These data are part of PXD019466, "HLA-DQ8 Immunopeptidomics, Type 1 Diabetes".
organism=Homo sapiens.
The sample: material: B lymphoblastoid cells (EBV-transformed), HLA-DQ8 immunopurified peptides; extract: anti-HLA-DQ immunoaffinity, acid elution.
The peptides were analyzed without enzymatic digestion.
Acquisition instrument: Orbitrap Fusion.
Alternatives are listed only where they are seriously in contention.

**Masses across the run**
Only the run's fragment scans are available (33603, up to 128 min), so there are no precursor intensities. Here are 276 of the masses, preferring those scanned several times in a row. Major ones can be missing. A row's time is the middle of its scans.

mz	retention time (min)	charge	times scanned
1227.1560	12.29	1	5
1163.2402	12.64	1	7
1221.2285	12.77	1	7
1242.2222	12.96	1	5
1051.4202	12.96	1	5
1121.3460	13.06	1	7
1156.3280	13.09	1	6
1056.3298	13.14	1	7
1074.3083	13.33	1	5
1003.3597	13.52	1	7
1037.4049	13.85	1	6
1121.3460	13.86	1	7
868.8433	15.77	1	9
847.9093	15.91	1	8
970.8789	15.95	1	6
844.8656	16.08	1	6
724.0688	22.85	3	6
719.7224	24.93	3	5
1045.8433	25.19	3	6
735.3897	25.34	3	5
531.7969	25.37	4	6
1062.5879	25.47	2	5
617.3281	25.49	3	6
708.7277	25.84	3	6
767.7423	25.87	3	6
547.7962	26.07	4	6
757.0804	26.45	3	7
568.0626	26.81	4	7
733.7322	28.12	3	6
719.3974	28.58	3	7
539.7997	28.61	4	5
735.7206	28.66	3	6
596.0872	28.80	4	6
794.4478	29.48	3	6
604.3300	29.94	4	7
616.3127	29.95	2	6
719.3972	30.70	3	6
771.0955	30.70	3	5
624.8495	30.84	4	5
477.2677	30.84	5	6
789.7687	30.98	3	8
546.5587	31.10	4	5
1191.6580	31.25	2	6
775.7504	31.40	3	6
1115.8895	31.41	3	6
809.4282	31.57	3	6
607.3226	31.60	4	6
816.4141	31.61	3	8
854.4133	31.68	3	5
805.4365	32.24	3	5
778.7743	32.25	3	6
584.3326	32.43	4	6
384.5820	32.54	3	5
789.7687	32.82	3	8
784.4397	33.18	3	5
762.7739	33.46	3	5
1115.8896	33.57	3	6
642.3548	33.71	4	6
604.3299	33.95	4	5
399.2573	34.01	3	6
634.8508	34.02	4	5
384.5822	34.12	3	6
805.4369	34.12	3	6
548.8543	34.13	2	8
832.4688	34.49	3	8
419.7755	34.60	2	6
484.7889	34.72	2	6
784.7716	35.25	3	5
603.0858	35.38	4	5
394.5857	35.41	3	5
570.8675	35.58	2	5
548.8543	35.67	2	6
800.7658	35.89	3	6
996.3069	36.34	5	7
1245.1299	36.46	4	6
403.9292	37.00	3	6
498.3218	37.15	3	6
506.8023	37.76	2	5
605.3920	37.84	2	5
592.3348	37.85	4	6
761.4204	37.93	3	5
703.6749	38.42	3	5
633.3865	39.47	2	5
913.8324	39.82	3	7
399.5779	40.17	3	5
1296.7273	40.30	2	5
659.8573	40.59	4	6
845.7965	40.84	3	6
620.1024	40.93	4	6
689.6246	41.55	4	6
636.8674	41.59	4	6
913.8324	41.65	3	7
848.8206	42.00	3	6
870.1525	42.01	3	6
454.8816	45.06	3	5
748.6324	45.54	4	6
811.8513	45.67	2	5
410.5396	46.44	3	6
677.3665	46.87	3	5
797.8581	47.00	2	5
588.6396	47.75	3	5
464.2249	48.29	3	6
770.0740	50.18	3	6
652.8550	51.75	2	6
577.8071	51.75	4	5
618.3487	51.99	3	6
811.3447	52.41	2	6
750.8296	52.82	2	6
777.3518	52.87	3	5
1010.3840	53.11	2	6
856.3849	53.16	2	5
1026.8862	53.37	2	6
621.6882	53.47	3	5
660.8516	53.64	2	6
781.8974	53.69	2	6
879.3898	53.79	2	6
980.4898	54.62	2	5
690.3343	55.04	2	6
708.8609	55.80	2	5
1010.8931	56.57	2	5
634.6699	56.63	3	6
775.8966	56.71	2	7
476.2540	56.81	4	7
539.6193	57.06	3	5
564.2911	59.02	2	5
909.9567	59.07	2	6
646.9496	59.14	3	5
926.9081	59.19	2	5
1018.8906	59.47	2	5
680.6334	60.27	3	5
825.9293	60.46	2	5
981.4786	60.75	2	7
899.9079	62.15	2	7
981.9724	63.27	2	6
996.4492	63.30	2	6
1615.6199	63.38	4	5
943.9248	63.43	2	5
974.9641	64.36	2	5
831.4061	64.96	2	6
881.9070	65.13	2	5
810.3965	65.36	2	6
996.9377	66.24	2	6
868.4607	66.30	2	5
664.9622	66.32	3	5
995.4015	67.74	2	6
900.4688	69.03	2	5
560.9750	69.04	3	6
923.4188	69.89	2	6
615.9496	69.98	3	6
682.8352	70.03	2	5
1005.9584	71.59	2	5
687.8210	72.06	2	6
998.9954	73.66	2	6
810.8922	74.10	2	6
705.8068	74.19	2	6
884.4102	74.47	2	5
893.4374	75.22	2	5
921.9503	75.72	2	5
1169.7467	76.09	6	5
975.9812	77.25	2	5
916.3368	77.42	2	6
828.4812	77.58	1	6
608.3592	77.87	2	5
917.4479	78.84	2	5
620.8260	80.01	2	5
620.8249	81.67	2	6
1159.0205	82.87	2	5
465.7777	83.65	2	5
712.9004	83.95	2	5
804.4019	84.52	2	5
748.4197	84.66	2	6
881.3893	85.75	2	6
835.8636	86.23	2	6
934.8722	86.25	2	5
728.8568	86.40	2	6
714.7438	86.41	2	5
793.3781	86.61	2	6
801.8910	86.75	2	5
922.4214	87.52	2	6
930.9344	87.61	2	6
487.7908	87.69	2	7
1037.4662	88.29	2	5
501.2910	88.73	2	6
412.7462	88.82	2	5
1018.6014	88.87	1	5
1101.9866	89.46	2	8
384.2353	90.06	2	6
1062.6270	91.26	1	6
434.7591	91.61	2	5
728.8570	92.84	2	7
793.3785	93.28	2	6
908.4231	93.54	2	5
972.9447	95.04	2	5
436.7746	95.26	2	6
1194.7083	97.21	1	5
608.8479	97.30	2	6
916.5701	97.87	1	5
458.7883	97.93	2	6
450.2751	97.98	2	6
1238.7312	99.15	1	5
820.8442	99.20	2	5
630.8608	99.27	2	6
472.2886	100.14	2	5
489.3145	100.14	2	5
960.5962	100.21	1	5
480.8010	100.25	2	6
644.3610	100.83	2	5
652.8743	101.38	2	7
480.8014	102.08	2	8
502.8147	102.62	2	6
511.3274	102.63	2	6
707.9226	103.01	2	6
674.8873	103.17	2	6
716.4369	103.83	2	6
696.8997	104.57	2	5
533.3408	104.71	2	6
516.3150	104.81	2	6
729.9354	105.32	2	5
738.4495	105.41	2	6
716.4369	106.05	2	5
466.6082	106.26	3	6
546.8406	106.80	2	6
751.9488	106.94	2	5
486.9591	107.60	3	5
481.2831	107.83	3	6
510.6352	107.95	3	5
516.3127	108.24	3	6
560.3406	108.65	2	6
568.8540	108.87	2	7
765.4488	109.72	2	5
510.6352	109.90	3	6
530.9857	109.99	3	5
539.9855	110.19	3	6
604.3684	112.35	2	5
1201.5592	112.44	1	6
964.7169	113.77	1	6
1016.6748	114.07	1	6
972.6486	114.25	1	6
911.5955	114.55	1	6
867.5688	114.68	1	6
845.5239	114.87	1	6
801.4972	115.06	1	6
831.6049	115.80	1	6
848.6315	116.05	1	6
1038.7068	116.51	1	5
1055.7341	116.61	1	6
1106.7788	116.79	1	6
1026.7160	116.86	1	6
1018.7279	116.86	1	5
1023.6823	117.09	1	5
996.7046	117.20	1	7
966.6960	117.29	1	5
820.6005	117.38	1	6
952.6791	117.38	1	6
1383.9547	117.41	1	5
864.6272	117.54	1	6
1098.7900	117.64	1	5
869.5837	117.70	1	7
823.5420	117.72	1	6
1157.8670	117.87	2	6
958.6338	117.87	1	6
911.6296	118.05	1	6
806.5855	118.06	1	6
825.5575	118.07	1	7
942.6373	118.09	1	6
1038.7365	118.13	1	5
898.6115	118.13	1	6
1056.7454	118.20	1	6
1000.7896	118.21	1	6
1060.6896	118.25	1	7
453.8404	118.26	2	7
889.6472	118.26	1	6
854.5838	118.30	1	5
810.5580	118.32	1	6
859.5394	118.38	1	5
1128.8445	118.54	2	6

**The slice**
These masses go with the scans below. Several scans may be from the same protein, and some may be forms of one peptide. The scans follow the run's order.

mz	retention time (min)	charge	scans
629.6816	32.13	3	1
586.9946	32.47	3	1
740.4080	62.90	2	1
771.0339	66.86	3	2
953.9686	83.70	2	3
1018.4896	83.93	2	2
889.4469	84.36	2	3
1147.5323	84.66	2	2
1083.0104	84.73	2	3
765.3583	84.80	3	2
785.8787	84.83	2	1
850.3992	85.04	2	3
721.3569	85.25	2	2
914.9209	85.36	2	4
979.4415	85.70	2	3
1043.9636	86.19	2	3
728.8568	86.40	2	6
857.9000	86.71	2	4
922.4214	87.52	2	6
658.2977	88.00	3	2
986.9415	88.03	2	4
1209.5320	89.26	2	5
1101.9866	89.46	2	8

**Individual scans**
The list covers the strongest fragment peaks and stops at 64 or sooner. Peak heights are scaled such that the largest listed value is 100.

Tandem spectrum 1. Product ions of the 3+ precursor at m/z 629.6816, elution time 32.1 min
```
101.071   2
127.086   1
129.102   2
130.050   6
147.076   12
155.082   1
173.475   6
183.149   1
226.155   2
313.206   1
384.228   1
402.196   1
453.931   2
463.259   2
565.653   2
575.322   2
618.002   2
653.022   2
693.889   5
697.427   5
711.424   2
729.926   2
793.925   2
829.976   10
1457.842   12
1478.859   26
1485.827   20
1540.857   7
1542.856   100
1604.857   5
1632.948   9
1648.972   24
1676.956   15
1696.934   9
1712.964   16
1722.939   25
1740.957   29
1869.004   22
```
Annotation:
m/z 147.076: y1
m/z 402.196: y4
m/z 1604.857: y14
m/z 155.082: b2
m/z 693.889: b12^2+
m/z 1485.827: b13
m/z 1542.856: b14
m/z 1740.957: b16
m/z 130.050: y1-17
m/z 1540.857: y14-64
m/z 793.925: y14-18^2+
m/z 1478.859: b14-64
m/z 1676.956: b16-64
m/z 1722.939: b16-18
m/z 127.086: a2
m/z 1457.842: a13
m/z 1712.964: a16
m/z 226.155: int(PK)
m/z 101.071: imm. Q
Best candidate: GPKPLFRRM[Oxidation]SSLVGPTQ
Probability correct: 90%
Other candidates: none close
Source protein: B-lymphocyte antigen CD20 (MS4A1, P11836)

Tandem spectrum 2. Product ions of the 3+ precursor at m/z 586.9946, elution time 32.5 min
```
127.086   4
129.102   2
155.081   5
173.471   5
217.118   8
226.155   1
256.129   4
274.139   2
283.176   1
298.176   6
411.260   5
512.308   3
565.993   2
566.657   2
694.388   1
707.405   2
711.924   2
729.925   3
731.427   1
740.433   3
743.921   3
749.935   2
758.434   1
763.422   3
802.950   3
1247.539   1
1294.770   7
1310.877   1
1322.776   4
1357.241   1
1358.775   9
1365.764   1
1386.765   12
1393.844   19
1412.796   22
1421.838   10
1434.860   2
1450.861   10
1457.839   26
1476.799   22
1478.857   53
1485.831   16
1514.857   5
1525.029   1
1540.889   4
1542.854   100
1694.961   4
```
Against scan 1, this peptide measures about 128.06 Da lighter. The peaks in common include that scan's b2, b13 and b14. Moved by the same mass: scan 1's y4 to 274.139 (y3 here), y14 to 1476.799 (y13 here).
Annotation:
m/z 217.118: y2
m/z 274.139: y3
m/z 1476.799: y13
m/z 802.950: y14^2+
m/z 155.081: b2
m/z 283.176: b3
m/z 1386.765: b12
m/z 1485.831: b13
m/z 1542.854: b14
m/z 256.129: y3-18
m/z 1412.796: y13-64
m/z 1540.889: y14-64
m/z 1322.776: b12-64
m/z 1421.838: b13-64
m/z 1478.857: b14-64
m/z 763.422: b14-17^2+
m/z 127.086: a2
m/z 1358.775: a12
m/z 1457.839: a13
m/z 1514.857: a14
m/z 226.155: int(PK)
Best candidate: GPKPLFRRM[Oxidation]SSLVGPT
Probability correct: 90%
Other candidates: none close
Source protein: B-lymphocyte antigen CD20 (MS4A1, P11836)

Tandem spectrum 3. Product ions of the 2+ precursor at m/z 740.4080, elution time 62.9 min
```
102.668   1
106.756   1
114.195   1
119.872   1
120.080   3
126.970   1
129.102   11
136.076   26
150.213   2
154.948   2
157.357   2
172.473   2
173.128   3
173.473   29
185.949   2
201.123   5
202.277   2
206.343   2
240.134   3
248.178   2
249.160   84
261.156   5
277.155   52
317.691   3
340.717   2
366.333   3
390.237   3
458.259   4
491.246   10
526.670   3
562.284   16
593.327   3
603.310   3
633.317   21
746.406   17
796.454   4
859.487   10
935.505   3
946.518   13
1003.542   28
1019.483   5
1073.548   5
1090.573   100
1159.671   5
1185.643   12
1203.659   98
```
Annotation:
m/z 261.156: y2
m/z 491.246: y4
m/z 562.284: y5
m/z 633.317: y6
m/z 746.406: y7
m/z 859.487: y8
m/z 946.518: y9
m/z 1003.542: y10
m/z 1090.573: y11
m/z 1203.659: y12
m/z 277.155: b2
m/z 390.237: b3
m/z 1073.548: y11-17
m/z 1185.643: y12-18
m/z 593.327: y12-18^2+
m/z 603.310: b6-18
m/z 249.160: a2
m/z 173.128: int(IS-28)
m/z 201.123: int(IS)
m/z 136.076: imm. Y
Best candidate: YIISGSLLAATEKN
Probability correct: 99%
Other candidates: none close
Source protein: B-lymphocyte antigen CD20 (MS4A1, P11836)

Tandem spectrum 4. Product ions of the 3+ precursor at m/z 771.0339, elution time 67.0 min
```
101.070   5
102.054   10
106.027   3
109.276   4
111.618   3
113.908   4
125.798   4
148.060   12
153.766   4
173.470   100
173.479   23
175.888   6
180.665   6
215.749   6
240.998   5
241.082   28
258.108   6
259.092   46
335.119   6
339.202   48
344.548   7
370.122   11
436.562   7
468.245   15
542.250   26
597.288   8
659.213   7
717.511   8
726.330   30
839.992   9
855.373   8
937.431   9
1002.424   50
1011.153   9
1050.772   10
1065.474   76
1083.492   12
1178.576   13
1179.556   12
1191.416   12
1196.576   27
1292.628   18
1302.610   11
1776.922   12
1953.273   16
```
Annotation:
m/z 148.060: y1
m/z 1002.424: y8
m/z 1083.492: b9
m/z 542.250: b9^2+
m/z 1196.576: b10
m/z 259.092: y2-18
m/z 937.431: b8-17
m/z 1065.474: b9-18
m/z 1178.576: b10-18
m/z 1179.556: b10-17
m/z 1292.628: b11-17
m/z 101.070: a1
m/z 258.108: int(QE)
m/z 339.202: int(PIQ)
m/z 468.245: int(PIQE)
m/z 597.288: int(PIQEE)
m/z 726.330: int(PIQEEE)
m/z 102.054: imm. E
Best candidate: QPKNEEDIEIIPIQEEEEE
Probability correct: 90%
Other candidates: none close
Source protein: B-lymphocyte antigen CD20 (MS4A1, P11836)

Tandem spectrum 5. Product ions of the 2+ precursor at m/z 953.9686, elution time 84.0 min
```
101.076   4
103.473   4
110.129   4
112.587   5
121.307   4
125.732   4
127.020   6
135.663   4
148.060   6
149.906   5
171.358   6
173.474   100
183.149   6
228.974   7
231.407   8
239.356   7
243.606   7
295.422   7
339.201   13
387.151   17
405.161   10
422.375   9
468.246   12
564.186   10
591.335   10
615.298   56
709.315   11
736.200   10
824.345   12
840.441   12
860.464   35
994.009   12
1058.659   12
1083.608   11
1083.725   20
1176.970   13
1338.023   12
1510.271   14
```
Annotation:
m/z 148.060: y1
m/z 405.161: y3
m/z 615.298: y5
m/z 709.315: b6
m/z 824.345: b7
m/z 387.151: y3-18
m/z 339.201: int(PIQ)
m/z 468.246: int(PIQE)
Best candidate: [Gln->pyro-Glu]-QPKNEEDIEIIPIQEE
Probability correct: 90%
Other candidates: none close
Source protein: B-lymphocyte antigen CD20 (MS4A1, P11836)

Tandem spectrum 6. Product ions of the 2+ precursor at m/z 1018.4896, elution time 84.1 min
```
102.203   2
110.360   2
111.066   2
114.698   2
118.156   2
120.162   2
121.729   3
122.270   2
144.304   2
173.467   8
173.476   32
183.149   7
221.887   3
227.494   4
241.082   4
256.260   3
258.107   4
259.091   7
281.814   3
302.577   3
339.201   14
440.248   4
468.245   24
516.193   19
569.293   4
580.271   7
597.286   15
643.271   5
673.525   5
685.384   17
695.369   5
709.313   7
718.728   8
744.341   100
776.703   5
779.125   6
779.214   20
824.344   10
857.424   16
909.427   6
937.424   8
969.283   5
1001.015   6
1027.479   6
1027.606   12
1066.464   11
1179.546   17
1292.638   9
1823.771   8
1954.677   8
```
Compared with scan 5, this peptide measures about 129.04 Da heavier. The peaks in common include scan 5's b6 and b7. Shifted by that mass: that scan's y5 to 744.341 (y6 here).
Annotation:
m/z 744.341: y6
m/z 857.424: y7
m/z 580.271: b5
m/z 709.313: b6
m/z 824.344: b7
m/z 937.424: b8
m/z 1066.464: b9
m/z 1179.546: b10
m/z 1292.638: b11
m/z 259.091: y2-18
m/z 516.193: y4-18
m/z 909.427: a8
m/z 258.107: int(QE)
m/z 339.201: int(PIQ)
m/z 468.245: int(PIQE)
m/z 597.286: int(PIQEE)
Best candidate: [Gln->pyro-Glu]-QPKNEEDIEIIPIQEEE
Probability correct: 90%
Other candidates: none close
Source protein: B-lymphocyte antigen CD20 (MS4A1, P11836)

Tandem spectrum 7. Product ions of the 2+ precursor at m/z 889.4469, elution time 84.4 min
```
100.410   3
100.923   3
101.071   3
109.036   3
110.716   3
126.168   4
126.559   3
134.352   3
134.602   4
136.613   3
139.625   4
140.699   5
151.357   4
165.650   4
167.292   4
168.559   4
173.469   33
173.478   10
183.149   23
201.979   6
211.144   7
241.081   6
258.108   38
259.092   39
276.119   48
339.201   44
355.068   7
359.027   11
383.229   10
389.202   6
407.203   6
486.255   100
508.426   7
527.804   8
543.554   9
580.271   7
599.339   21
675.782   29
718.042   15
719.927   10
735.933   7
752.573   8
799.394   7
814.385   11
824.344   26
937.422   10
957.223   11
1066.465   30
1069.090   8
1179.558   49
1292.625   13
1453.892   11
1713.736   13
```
Against scan 5, the neutral mass is about 129.04 Da lighter. Recurring here: that scan's b7. Moved by the same mass: that scan's b6 to 580.271 (b5 here), y3 to 276.119 (y2 here), y5 to 486.255 (y4 here).
Annotation:
m/z 276.119: y2
m/z 389.202: y3
m/z 486.255: y4
m/z 599.339: y5
m/z 580.271: b5
m/z 824.344: b7
m/z 937.422: b8
m/z 1066.465: b9
m/z 1179.558: b10
m/z 1292.625: b11
m/z 258.108: y2-18
m/z 259.092: y2-17
m/z 183.149: int(IP-28)
m/z 211.144: int(IP)
m/z 339.201: int(PIQ)
m/z 101.071: imm. Q
Best candidate: [Gln->pyro-Glu]-QPKNEEDIEIIPIQE
Probability correct: 99%
Other candidates: none close
Source protein: B-lymphocyte antigen CD20 (MS4A1, P11836)

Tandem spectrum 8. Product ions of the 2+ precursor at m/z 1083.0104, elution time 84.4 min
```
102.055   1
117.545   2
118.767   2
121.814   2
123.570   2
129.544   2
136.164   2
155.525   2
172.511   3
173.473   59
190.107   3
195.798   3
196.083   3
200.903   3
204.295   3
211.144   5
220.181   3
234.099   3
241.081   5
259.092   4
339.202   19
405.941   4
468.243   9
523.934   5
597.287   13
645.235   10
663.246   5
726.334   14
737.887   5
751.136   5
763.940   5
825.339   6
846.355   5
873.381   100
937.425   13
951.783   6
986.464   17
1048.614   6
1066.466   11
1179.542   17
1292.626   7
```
Relative to scan 6, the neutral mass is about 129.04 Da heavier. Shared peaks include scan 6's b8, b9, b10 and b11. Shifted by that mass: scan 6's y6 to 873.381 (y7 here), y7 to 986.464 (y8 here).
Annotation:
m/z 663.246: y5
m/z 873.381: y7
m/z 986.464: y8
m/z 937.425: b8
m/z 1066.466: b9
m/z 1179.542: b10
m/z 1292.626: b11
m/z 259.092: y2-18
m/z 645.235: y5-18
m/z 211.144: int(IP)
m/z 339.202: int(PIQ)
m/z 468.243: int(PIQE)
m/z 597.287: int(PIQEE)
m/z 726.334: int(PIQEEE)
m/z 102.055: imm. E
Best candidate: [Gln->pyro-Glu]-QPKNEEDIEIIPIQEEEE
Probability correct: 90%
Other candidates: none close
Source protein: B-lymphocyte antigen CD20 (MS4A1, P11836)

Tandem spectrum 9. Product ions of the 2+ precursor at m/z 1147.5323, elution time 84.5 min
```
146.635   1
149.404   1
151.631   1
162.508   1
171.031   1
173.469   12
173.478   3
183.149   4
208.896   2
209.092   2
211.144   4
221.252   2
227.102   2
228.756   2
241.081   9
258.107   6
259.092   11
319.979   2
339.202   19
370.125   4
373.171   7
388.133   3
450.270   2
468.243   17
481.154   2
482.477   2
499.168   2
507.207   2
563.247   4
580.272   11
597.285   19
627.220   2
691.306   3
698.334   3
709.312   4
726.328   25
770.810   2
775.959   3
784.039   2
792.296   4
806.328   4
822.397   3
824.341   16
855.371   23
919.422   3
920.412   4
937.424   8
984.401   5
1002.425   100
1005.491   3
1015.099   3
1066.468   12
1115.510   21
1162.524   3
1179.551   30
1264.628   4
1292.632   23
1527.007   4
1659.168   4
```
Compared with scan 4, the neutral mass is about 17.03 Da lighter. Shared peaks include that scan's y8. Moved by the same mass: that scan's b9 to 1066.468, b10 to 1179.551.
Annotation:
m/z 792.296: y6
m/z 1002.425: y8
m/z 1115.510: y9
m/z 209.092: b2
m/z 580.272: b5
m/z 709.312: b6
m/z 824.341: b7
m/z 937.424: b8
m/z 1066.468: b9
m/z 1179.551: b10
m/z 1292.632: b11
m/z 259.092: y2-18
m/z 388.133: y3-18
m/z 563.247: b5-17
m/z 691.306: b6-18
m/z 806.328: b7-18
m/z 919.422: b8-18
m/z 1162.524: b10-17
m/z 183.149: int(IP-28)
m/z 211.144: int(IP)
m/z 258.107: int(QE)
m/z 339.202: int(PIQ)
m/z 468.243: int(PIQE)
m/z 597.285: int(PIQEE)
m/z 726.328: int(PIQEEE)
Best candidate: [Gln->pyro-Glu]-QPKNEEDIEIIPIQEEEEE
Probability correct: 99%
Other candidates: none close
Source protein: B-lymphocyte antigen CD20 (MS4A1, P11836)

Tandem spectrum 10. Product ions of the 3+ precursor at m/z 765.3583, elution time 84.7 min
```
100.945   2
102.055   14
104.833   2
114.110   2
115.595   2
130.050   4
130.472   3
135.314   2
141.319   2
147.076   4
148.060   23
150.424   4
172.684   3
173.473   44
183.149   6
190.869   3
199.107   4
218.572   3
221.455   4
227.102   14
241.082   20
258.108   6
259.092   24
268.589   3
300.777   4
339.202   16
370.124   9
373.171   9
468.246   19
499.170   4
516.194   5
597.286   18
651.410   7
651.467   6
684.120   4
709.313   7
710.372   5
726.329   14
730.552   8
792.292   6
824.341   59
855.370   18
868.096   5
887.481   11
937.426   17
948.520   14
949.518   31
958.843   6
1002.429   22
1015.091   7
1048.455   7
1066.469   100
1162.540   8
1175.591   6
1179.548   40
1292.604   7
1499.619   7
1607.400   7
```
The same neutral mass as scan 9, in a different charge state and at about the same time. Shared peaks include that scan's b6, b7, b8, b9, b10, y6 and y8.
Annotation:
m/z 148.060: y1
m/z 792.292: y6
m/z 1002.429: y8
m/z 709.313: b6
m/z 824.341: b7
m/z 937.426: b8
m/z 1066.469: b9
m/z 1179.548: b10
m/z 130.050: y1-18
m/z 259.092: y2-18
m/z 1048.455: b9-18
m/z 258.108: int(QE)
m/z 339.202: int(PIQ)
m/z 468.246: int(PIQE)
m/z 516.194: int(QEEE)
m/z 597.286: int(PIQEE)
m/z 726.329: int(PIQEEE)
m/z 102.055: imm. E
Best candidate: [Gln->pyro-Glu]-QPKNEEDIEIIPIQEEEEE
Probability correct: 90%
Other candidates: none close
Source protein: B-lymphocyte antigen CD20 (MS4A1, P11836)

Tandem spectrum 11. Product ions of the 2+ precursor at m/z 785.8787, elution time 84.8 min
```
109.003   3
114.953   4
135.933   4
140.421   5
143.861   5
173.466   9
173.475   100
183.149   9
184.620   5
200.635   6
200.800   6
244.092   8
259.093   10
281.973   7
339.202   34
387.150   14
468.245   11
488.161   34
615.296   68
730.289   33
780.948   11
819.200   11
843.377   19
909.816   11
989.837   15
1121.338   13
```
Annotation:
m/z 615.296: y5
m/z 244.092: b2
m/z 488.161: b4
m/z 730.289: b6
m/z 843.377: b7
m/z 259.093: y2-18
m/z 387.150: y3-18
m/z 339.202: int(PIQ)
m/z 468.245: int(PIQE)
Best candidate: NEEDIEIIPIQEE
Probability correct: 90%
Other candidates: none close
Source protein: B-lymphocyte antigen CD20 (MS4A1, P11836)

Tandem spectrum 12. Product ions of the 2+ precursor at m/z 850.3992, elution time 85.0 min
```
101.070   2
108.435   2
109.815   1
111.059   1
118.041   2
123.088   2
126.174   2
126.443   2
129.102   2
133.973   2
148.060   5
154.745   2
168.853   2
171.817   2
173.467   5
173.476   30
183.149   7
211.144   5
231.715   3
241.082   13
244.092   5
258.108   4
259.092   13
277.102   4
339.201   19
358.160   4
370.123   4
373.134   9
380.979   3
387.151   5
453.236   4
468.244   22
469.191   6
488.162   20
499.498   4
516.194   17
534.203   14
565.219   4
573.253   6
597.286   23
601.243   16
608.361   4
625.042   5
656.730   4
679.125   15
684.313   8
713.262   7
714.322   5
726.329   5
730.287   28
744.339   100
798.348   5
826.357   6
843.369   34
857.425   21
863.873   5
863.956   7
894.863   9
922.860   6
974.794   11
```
Relative to scan 11, this peptide measures about 129.04 Da heavier. The peaks in common include scan 11's b2, b4, b6 and b7. Shifted by that mass: that scan's y5 to 744.339 (y6 here).
Annotation:
m/z 148.060: y1
m/z 277.102: y2
m/z 534.203: y4
m/z 744.339: y6
m/z 857.425: y7
m/z 244.092: b2
m/z 373.134: b3
m/z 488.162: b4
m/z 601.243: b5
m/z 730.287: b6
m/z 843.369: b7
m/z 259.092: y2-18
m/z 516.194: y4-18
m/z 726.329: y6-18
m/z 713.262: b6-17
m/z 573.253: a5
m/z 183.149: int(IP-28)
m/z 211.144: int(IP)
m/z 258.108: int(QE)
m/z 339.201: int(PIQ)
m/z 358.160: int(EDI)
m/z 387.151: int(QEE)
m/z 468.244: int(PIQE)
m/z 597.286: int(PIQEE)
m/z 101.070: imm. Q
Best candidate: NEEDIEIIPIQEEE
Probability correct: 99%
Other candidates: none close
Source protein: B-lymphocyte antigen CD20 (MS4A1, P11836)

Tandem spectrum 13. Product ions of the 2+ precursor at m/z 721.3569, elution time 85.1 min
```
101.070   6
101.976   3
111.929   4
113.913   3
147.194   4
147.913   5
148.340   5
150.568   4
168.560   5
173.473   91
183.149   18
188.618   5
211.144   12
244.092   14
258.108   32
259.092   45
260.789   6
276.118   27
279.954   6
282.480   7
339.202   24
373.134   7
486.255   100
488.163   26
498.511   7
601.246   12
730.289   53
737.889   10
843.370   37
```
Against scan 11, this peptide measures about 129.04 Da lighter. Shared peaks include scan 11's b2, b4, b6 and b7. Shifted by that mass: scan 11's y5 to 486.255 (y4 here).
Annotation:
m/z 276.118: y2
m/z 486.255: y4
m/z 244.092: b2
m/z 373.134: b3
m/z 488.163: b4
m/z 601.246: b5
m/z 730.289: b6
m/z 843.370: b7
m/z 258.108: y2-18
m/z 259.092: y2-17
m/z 183.149: int(IP-28)
m/z 211.144: int(IP)
m/z 339.202: int(PIQ)
m/z 101.070: imm. Q
Best candidate: NEEDIEIIPIQE
Probability correct: 99%
Other candidates: none close
Source protein: B-lymphocyte antigen CD20 (MS4A1, P11836)

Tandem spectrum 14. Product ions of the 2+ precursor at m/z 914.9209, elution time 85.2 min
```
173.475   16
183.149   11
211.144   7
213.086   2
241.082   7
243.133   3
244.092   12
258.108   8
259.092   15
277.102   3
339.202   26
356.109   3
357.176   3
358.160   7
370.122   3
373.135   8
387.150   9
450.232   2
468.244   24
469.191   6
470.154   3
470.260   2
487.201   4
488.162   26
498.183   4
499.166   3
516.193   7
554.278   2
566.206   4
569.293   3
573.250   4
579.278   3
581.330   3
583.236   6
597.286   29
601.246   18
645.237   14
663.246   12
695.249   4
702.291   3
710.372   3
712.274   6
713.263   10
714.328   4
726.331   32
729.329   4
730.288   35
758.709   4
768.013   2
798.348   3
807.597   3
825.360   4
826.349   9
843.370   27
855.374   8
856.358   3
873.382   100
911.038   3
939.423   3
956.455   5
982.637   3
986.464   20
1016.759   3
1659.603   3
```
Relative to scan 12, this peptide measures about 129.04 Da heavier. Recurring here: scan 12's b2, b3, b4, b5, b6, b7 and y2. Shifted by that mass: that scan's y4 to 663.246 (y5 here), y6 to 873.382 (y7 here), y7 to 986.464 (y8 here).
Annotation:
m/z 277.102: y2
m/z 663.246: y5
m/z 873.382: y7
m/z 986.464: y8
m/z 244.092: b2
m/z 373.135: b3
m/z 488.162: b4
m/z 601.246: b5
m/z 730.288: b6
m/z 843.370: b7
m/z 956.455: b8
m/z 259.092: y2-18
m/z 645.237: y5-18
m/z 855.374: y7-18
m/z 856.358: y7-17
m/z 356.109: b3-17
m/z 470.154: b4-18
m/z 583.236: b5-18
m/z 712.274: b6-18
m/z 713.263: b6-17
m/z 825.360: b7-18
m/z 826.349: b7-17
m/z 939.423: b8-17
m/z 573.250: a5
m/z 702.291: a6
m/z 183.149: int(IP-28)
m/z 211.144: int(IP)
m/z 243.133: int(IE)
m/z 258.108: int(QE)
m/z 339.202: int(PIQ)
m/z 358.160: int(EDI)
m/z 387.150: int(QEE)
m/z 468.244: int(PIQE)
m/z 487.201: int(EEDI)
m/z 516.193: int(QEEE)
m/z 597.286: int(PIQEE)
m/z 726.331: int(PIQEEE)
Best candidate: NEEDIEIIPIQEEEE
Probability correct: 99%
Other candidates: none close
Source protein: B-lymphocyte antigen CD20 (MS4A1, P11836)

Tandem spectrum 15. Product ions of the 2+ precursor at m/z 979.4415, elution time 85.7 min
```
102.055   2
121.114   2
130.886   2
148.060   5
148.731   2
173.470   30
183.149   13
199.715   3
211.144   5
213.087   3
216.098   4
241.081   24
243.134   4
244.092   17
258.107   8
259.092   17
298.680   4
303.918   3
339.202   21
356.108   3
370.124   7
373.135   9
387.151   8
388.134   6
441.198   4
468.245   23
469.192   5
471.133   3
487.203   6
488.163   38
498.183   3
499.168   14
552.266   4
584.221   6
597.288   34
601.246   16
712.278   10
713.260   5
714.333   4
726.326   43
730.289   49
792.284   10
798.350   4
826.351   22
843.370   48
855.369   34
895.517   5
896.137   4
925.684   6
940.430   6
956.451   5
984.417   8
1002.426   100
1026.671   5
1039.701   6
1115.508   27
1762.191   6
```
Against scan 14, this peptide measures about 129.04 Da heavier. The peaks in common include that scan's b2, b3, b4, b5, b6, b7 and b8. Moved by the same mass: that scan's y5 to 792.284 (y6 here), y7 to 1002.426 (y8 here), y8 to 1115.508 (y9 here).
Annotation:
m/z 148.060: y1
m/z 792.284: y6
m/z 1002.426: y8
m/z 1115.508: y9
m/z 244.092: b2
m/z 373.135: b3
m/z 488.163: b4
m/z 601.246: b5
m/z 730.289: b6
m/z 843.370: b7
m/z 956.451: b8
m/z 259.092: y2-18
m/z 388.134: y3-18
m/z 984.417: y8-18
m/z 356.108: b3-17
m/z 471.133: b4-17
m/z 584.221: b5-17
m/z 712.278: b6-18
m/z 713.260: b6-17
m/z 826.351: b7-17
m/z 216.098: a2
m/z 183.149: int(IP-28)
m/z 211.144: int(IP)
m/z 243.134: int(IE)
m/z 258.107: int(QE)
m/z 339.202: int(PIQ)
m/z 387.151: int(QEE)
m/z 468.245: int(PIQE)
m/z 487.203: int(EEDI)
m/z 597.288: int(PIQEE)
m/z 726.326: int(PIQEEE)
m/z 102.055: imm. E
Best candidate: NEEDIEIIPIQEEEEE
Probability correct: 99%
Other candidates: none close
Source protein: B-lymphocyte antigen CD20 (MS4A1, P11836)

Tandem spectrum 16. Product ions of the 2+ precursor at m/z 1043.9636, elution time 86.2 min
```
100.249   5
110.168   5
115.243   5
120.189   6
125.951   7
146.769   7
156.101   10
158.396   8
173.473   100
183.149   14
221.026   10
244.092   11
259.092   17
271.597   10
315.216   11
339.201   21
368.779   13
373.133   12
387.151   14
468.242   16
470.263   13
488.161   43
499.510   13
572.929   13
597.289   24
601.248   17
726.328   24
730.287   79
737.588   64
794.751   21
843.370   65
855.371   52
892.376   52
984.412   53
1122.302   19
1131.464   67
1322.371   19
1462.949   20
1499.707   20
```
Relative to scan 15, the neutral mass is about 129.04 Da heavier. Recurring here: that scan's b2, b3, b4, b5, b6 and b7. Moved by the same mass: scan 15's y8 to 1131.464 (y9 here).
Annotation:
m/z 1131.464: y9
m/z 244.092: b2
m/z 373.133: b3
m/z 488.161: b4
m/z 601.248: b5
m/z 730.287: b6
m/z 843.370: b7
m/z 259.092: y2-18
m/z 339.201: int(PIQ)
m/z 387.151: int(QEE)
m/z 468.242: int(PIQE)
m/z 597.289: int(PIQEE)
m/z 726.328: int(PIQEEE)
Best candidate: NEEDIEIIPIQEEEEEE
Probability correct: 90%
Other candidates: none close
Source protein: B-lymphocyte antigen CD20 (MS4A1, P11836)

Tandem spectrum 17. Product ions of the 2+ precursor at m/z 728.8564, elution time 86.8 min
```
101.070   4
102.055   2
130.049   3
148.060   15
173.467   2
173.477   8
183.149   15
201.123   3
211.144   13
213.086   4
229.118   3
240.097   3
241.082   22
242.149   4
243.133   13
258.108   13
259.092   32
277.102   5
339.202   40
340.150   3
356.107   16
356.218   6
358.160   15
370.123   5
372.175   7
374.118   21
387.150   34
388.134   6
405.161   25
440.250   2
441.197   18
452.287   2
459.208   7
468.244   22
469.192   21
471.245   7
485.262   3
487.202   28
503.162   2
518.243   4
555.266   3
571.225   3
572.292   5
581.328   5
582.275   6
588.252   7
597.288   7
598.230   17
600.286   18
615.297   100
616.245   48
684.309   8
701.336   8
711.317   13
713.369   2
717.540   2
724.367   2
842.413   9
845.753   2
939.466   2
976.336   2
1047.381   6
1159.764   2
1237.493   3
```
Against scan 11, the neutral mass is about 114.04 Da lighter. Recurring here: scan 11's y5. Shifted by that mass: scan 11's b4 to 374.118 (b3 here), b6 to 616.245 (b5 here).
Annotation:
m/z 148.060: y1
m/z 277.102: y2
m/z 405.161: y3
m/z 518.243: y4
m/z 615.297: y5
m/z 259.092: b2
m/z 374.118: b3
m/z 487.202: b4
m/z 616.245: b5
m/z 842.413: b7
m/z 939.466: b8
m/z 130.049: y1-18
m/z 387.150: y3-18
m/z 388.134: y3-17
m/z 597.288: y5-18
m/z 241.082: b2-18
m/z 356.107: b3-18
m/z 469.192: b4-18
m/z 598.230: b5-18
m/z 711.317: b6-18
m/z 102.055: a1
m/z 459.208: a4
m/z 588.252: a5
m/z 183.149: int(IP-28)
m/z 201.123: int(DI-28)
m/z 211.144: int(IP)
m/z 229.118: int(DI)
m/z 240.097: int(QE-18)
m/z 242.149: int(IQ)
m/z 243.133: int(IE)
m/z 258.108: int(QE)
m/z 339.202: int(PIQ)
m/z 340.150: int(EDI-18)
m/z 356.218: int(IEI)
m/z 358.160: int(EDI)
m/z 452.287: int(IPIQ)
m/z 468.244: int(PIQE)
m/z 471.245: int(DIEI)
m/z 101.070: imm. Q
Best candidate: EEDIEIIPIQEE
Probability correct: 99%
Other candidates: none close
Source protein: B-lymphocyte antigen CD20 (MS4A1, P11836)

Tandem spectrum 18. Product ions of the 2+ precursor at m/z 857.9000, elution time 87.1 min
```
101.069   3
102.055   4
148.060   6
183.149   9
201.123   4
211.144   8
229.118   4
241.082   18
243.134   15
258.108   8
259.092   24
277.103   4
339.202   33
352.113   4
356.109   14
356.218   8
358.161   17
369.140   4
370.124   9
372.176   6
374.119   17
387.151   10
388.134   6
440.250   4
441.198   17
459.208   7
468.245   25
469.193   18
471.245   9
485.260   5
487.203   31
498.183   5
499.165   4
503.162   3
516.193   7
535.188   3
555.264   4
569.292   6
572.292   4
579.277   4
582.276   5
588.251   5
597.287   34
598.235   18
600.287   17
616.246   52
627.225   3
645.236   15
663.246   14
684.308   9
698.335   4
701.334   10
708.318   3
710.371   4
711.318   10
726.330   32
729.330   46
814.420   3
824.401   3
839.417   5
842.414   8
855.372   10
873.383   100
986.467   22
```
Compared with scan 14, the neutral mass is about 114.04 Da lighter. Shared peaks include scan 14's y2, y5, y7 and y8. Shifted by that mass: that scan's b3 to 259.092 (b2 here), b4 to 374.119 (b3 here), b5 to 487.203 (b4 here), b6 to 616.246 (b5 here), b7 to 729.330 (b6 here).
Annotation:
m/z 148.060: y1
m/z 277.103: y2
m/z 535.188: y4
m/z 663.246: y5
m/z 873.383: y7
m/z 986.467: y8
m/z 259.092: b2
m/z 374.119: b3
m/z 487.203: b4
m/z 616.246: b5
m/z 729.330: b6
m/z 842.414: b7
m/z 388.134: y3-18
m/z 645.236: y5-18
m/z 855.372: y7-18
m/z 241.082: b2-18
m/z 356.109: b3-18
m/z 469.193: b4-18
m/z 598.235: b5-18
m/z 711.318: b6-18
m/z 824.401: b7-18
m/z 102.055: a1
m/z 459.208: a4
m/z 588.251: a5
m/z 701.334: a6
m/z 814.420: a7
m/z 183.149: int(IP-28)
m/z 201.123: int(DI-28)
m/z 211.144: int(IP)
m/z 229.118: int(DI)
m/z 243.134: int(IE)
m/z 258.108: int(QE)
m/z 339.202: int(PIQ)
m/z 356.218: int(IEI)
m/z 358.161: int(EDI)
m/z 369.140: int(QEE-18)
m/z 387.151: int(QEE)
m/z 468.245: int(PIQE)
m/z 471.245: int(DIEI)
m/z 516.193: int(QEEE)
m/z 597.287: int(PIQEE)
m/z 726.330: int(PIQEEE)
Best candidate: EEDIEIIPIQEEEE
Probability correct: 99%
Other candidates: none close
Source protein: B-lymphocyte antigen CD20 (MS4A1, P11836)

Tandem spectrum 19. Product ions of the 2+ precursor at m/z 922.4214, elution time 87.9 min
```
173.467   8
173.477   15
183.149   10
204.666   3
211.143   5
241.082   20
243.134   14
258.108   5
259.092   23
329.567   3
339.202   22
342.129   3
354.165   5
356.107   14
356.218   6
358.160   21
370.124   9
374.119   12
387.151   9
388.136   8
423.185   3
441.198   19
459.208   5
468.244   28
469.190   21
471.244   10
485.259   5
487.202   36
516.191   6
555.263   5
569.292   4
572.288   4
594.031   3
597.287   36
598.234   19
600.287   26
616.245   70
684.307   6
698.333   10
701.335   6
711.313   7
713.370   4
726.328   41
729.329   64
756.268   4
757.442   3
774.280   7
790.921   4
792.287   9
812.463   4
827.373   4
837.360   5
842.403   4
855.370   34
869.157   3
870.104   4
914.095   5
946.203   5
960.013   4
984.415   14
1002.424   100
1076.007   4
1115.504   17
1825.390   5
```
Relative to scan 15, this peptide measures about 114.04 Da lighter. The peaks in common include that scan's y6, y8 and y9. Shifted by that mass: scan 15's b3 to 259.092 (b2 here), b4 to 374.119 (b3 here), b5 to 487.202 (b4 here), b6 to 616.245 (b5 here), b7 to 729.329 (b6 here).
Annotation:
m/z 792.287: y6
m/z 1002.424: y8
m/z 1115.504: y9
m/z 259.092: b2
m/z 374.119: b3
m/z 487.202: b4
m/z 616.245: b5
m/z 729.329: b6
m/z 388.136: y3-18
m/z 774.280: y6-18
m/z 984.415: y8-18
m/z 241.082: b2-18
m/z 356.107: b3-18
m/z 469.190: b4-18
m/z 598.234: b5-18
m/z 711.313: b6-18
m/z 459.208: a4
m/z 701.335: a6
m/z 183.149: int(IP-28)
m/z 211.143: int(IP)
m/z 243.134: int(IE)
m/z 258.108: int(QE)
m/z 339.202: int(PIQ)
m/z 356.218: int(IEI)
m/z 358.160: int(EDI)
m/z 387.151: int(QEE)
m/z 468.244: int(PIQE)
m/z 471.244: int(DIEI)
m/z 516.191: int(QEEE)
m/z 597.287: int(PIQEE)
m/z 726.328: int(PIQEEE)
Best candidate: EEDIEIIPIQEEEEE
Probability correct: 99%
Other candidates: none close
Source protein: B-lymphocyte antigen CD20 (MS4A1, P11836)

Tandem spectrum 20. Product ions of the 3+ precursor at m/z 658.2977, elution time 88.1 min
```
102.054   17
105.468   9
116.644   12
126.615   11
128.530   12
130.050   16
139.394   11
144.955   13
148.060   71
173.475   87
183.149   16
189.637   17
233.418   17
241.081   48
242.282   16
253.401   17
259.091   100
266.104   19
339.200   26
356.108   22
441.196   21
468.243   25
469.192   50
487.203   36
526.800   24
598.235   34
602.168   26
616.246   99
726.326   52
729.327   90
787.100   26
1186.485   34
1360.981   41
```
Relative to scan 16, the neutral mass is about 114.04 Da lighter. Moved by the same mass: scan 16's b3 to 259.091 (b2 here), b5 to 487.203 (b4 here), b6 to 616.246 (b5 here), b7 to 729.327 (b6 here).
Annotation:
m/z 148.060: y1
m/z 259.091: b2
m/z 487.203: b4
m/z 616.246: b5
m/z 729.327: b6
m/z 130.050: y1-18
m/z 241.081: b2-18
m/z 356.108: b3-18
m/z 469.192: b4-18
m/z 598.235: b5-18
m/z 102.054: a1
m/z 339.200: int(PIQ)
m/z 468.243: int(PIQE)
m/z 726.326: int(PIQEEE)
Best candidate: EEDIEIIPIQEEEEEE
Probability correct: 90%
Other candidates: none close
Source protein: B-lymphocyte antigen CD20 (MS4A1, P11836)

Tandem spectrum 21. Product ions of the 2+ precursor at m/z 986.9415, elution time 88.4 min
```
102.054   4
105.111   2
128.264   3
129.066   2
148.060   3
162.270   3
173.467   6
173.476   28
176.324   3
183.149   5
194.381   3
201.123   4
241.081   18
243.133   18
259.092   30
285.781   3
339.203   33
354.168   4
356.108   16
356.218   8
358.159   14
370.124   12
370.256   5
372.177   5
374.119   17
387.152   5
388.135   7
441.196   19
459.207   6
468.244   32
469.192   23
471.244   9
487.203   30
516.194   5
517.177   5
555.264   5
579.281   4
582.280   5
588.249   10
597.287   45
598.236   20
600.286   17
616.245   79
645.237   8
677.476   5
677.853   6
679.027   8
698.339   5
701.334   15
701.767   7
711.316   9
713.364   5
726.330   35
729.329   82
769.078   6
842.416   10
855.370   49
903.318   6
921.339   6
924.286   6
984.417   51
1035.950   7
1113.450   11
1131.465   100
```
The same neutral mass as scan 20, in a different charge state and at about the same time. Recurring here: that scan's b2, b4, b5, b6 and y1.
Annotation:
m/z 148.060: y1
m/z 921.339: y7
m/z 1131.465: y9
m/z 259.092: b2
m/z 374.119: b3
m/z 487.203: b4
m/z 616.245: b5
m/z 729.329: b6
m/z 842.416: b7
m/z 388.135: y3-18
m/z 517.177: y4-18
m/z 903.318: y7-18
m/z 1113.450: y9-18
m/z 241.081: b2-18
m/z 356.108: b3-18
m/z 469.192: b4-18
m/z 598.236: b5-18
m/z 711.316: b6-18
m/z 102.054: a1
m/z 459.207: a4
m/z 588.249: a5
m/z 701.334: a6
m/z 243.133: int(IE)
m/z 339.203: int(PIQ)
m/z 356.218: int(IEI)
m/z 358.159: int(EDI)
m/z 387.152: int(QEE)
m/z 468.244: int(PIQE)
m/z 471.244: int(DIEI)
m/z 516.194: int(QEEE)
m/z 597.287: int(PIQEE)
m/z 726.330: int(PIQEEE)
Best candidate: EEDIEIIPIQEEEEEE
Probability correct: 99%
Other candidates: none close
Source protein: B-lymphocyte antigen CD20 (MS4A1, P11836)

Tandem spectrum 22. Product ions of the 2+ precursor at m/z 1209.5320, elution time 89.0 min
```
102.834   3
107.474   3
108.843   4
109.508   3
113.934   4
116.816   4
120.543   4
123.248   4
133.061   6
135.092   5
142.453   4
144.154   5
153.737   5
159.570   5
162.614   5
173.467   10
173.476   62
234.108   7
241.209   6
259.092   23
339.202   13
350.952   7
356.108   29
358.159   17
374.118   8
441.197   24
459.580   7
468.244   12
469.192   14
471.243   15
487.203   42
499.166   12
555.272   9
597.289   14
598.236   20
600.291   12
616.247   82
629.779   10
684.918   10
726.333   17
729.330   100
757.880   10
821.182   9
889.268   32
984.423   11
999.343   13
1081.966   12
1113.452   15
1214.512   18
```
Against scan 20, this peptide measures about 445.18 Da heavier. The peaks in common include scan 20's b2, b4, b5 and b6.
Annotation:
m/z 133.061: y1
m/z 234.108: y2
m/z 259.092: b2
m/z 374.118: b3
m/z 487.203: b4
m/z 616.247: b5
m/z 729.330: b6
m/z 356.108: b3-18
m/z 469.192: b4-18
m/z 598.236: b5-18
m/z 339.202: int(PIQ)
m/z 358.159: int(EDI)
m/z 468.244: int(PIQE)
m/z 471.243: int(DIEI)
m/z 597.289: int(PIQEE)
m/z 726.333: int(PIQEEE)
Best candidate: EEDIEIIPIQEEEEEETETN
Probability correct: 90%
Other candidates: none close
Source protein: B-lymphocyte antigen CD20 (MS4A1, P11836)

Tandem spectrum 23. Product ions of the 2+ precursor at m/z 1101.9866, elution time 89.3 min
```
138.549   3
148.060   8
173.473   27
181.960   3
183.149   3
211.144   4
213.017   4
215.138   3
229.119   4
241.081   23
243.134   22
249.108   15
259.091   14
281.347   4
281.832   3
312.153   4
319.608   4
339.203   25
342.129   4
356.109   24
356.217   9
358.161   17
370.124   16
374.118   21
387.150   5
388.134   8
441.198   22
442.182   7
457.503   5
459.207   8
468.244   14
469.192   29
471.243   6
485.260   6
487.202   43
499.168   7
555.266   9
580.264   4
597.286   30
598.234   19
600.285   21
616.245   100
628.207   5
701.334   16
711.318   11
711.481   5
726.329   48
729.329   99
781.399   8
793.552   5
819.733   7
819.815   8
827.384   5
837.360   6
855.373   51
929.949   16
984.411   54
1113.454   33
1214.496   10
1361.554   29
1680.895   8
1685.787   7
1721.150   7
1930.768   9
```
Relative to scan 22, this peptide measures about 215.09 Da lighter. The peaks in common include that scan's b2, b3, b4, b5 and b6.
Annotation:
m/z 148.060: y1
m/z 249.108: y2
m/z 1361.554: y11
m/z 259.091: b2
m/z 374.118: b3
m/z 487.202: b4
m/z 616.245: b5
m/z 729.329: b6
m/z 241.081: b2-18
m/z 356.109: b3-18
m/z 469.192: b4-18
m/z 598.234: b5-18
m/z 711.318: b6-18
m/z 459.207: a4
m/z 701.334: a6
m/z 183.149: int(IP-28)
m/z 211.144: int(IP)
m/z 215.138: int(IE-28)
m/z 229.119: int(DI)
m/z 243.134: int(IE)
m/z 339.203: int(PIQ)
m/z 356.217: int(IEI)
m/z 358.161: int(EDI)
m/z 370.124: int(EEE-18)
m/z 387.150: int(QEE)
m/z 388.134: int(EEE)
m/z 468.244: int(PIQE)
m/z 471.243: int(DIEI)
m/z 597.286: int(PIQEE)
m/z 726.329: int(PIQEEE)
Best candidate: EEDIEIIPIQEEEEEETE
Probability correct: 90%
Other candidates: none close
Source protein: B-lymphocyte antigen CD20 (MS4A1, P11836)

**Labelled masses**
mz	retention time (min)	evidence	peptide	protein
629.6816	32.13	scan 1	GPKPLFRRM[Oxidation]SSLVGPTQ	MS4A1
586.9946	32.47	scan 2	GPKPLFRRM[Oxidation]SSLVGPT	MS4A1
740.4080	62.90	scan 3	YIISGSLLAATEKN	MS4A1
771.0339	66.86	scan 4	QPKNEEDIEIIPIQEEEEE	MS4A1
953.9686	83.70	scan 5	[Gln->pyro-Glu]-QPKNEEDIEIIPIQEE	MS4A1
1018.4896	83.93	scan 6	[Gln->pyro-Glu]-QPKNEEDIEIIPIQEEE	MS4A1
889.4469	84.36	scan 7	[Gln->pyro-Glu]-QPKNEEDIEIIPIQE	MS4A1
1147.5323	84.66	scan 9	[Gln->pyro-Glu]-QPKNEEDIEIIPIQEEEEE	MS4A1
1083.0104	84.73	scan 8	[Gln->pyro-Glu]-QPKNEEDIEIIPIQEEEE	MS4A1
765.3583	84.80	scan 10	[Gln->pyro-Glu]-QPKNEEDIEIIPIQEEEEE	MS4A1
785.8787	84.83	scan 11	NEEDIEIIPIQEE	MS4A1
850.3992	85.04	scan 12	NEEDIEIIPIQEEE	MS4A1
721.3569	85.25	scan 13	NEEDIEIIPIQE	MS4A1
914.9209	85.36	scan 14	NEEDIEIIPIQEEEE	MS4A1
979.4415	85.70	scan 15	NEEDIEIIPIQEEEEE	MS4A1
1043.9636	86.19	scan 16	NEEDIEIIPIQEEEEEE	MS4A1
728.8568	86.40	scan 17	EEDIEIIPIQEE	MS4A1
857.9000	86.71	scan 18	EEDIEIIPIQEEEE	MS4A1
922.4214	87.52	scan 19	EEDIEIIPIQEEEEE	MS4A1
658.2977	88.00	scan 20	EEDIEIIPIQEEEEEE	MS4A1
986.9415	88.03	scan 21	EEDIEIIPIQEEEEEE	MS4A1
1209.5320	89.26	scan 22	EEDIEIIPIQEEEEEETETN	MS4A1
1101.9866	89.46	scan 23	EEDIEIIPIQEEEEEETE	MS4A1

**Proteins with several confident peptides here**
- Scans 1, 2, 3, 4, 5, 6, 7, 8, 9, 10, 11, 12, 13, 14, 15, 16, 17, 18, 19, 20, 21, 22 and 23: 20 peptides of B-lymphocyte antigen CD20 (MS4A1, P11836). These scans cover residues 26-42, 94-107 and 255-278 of its 297 residues.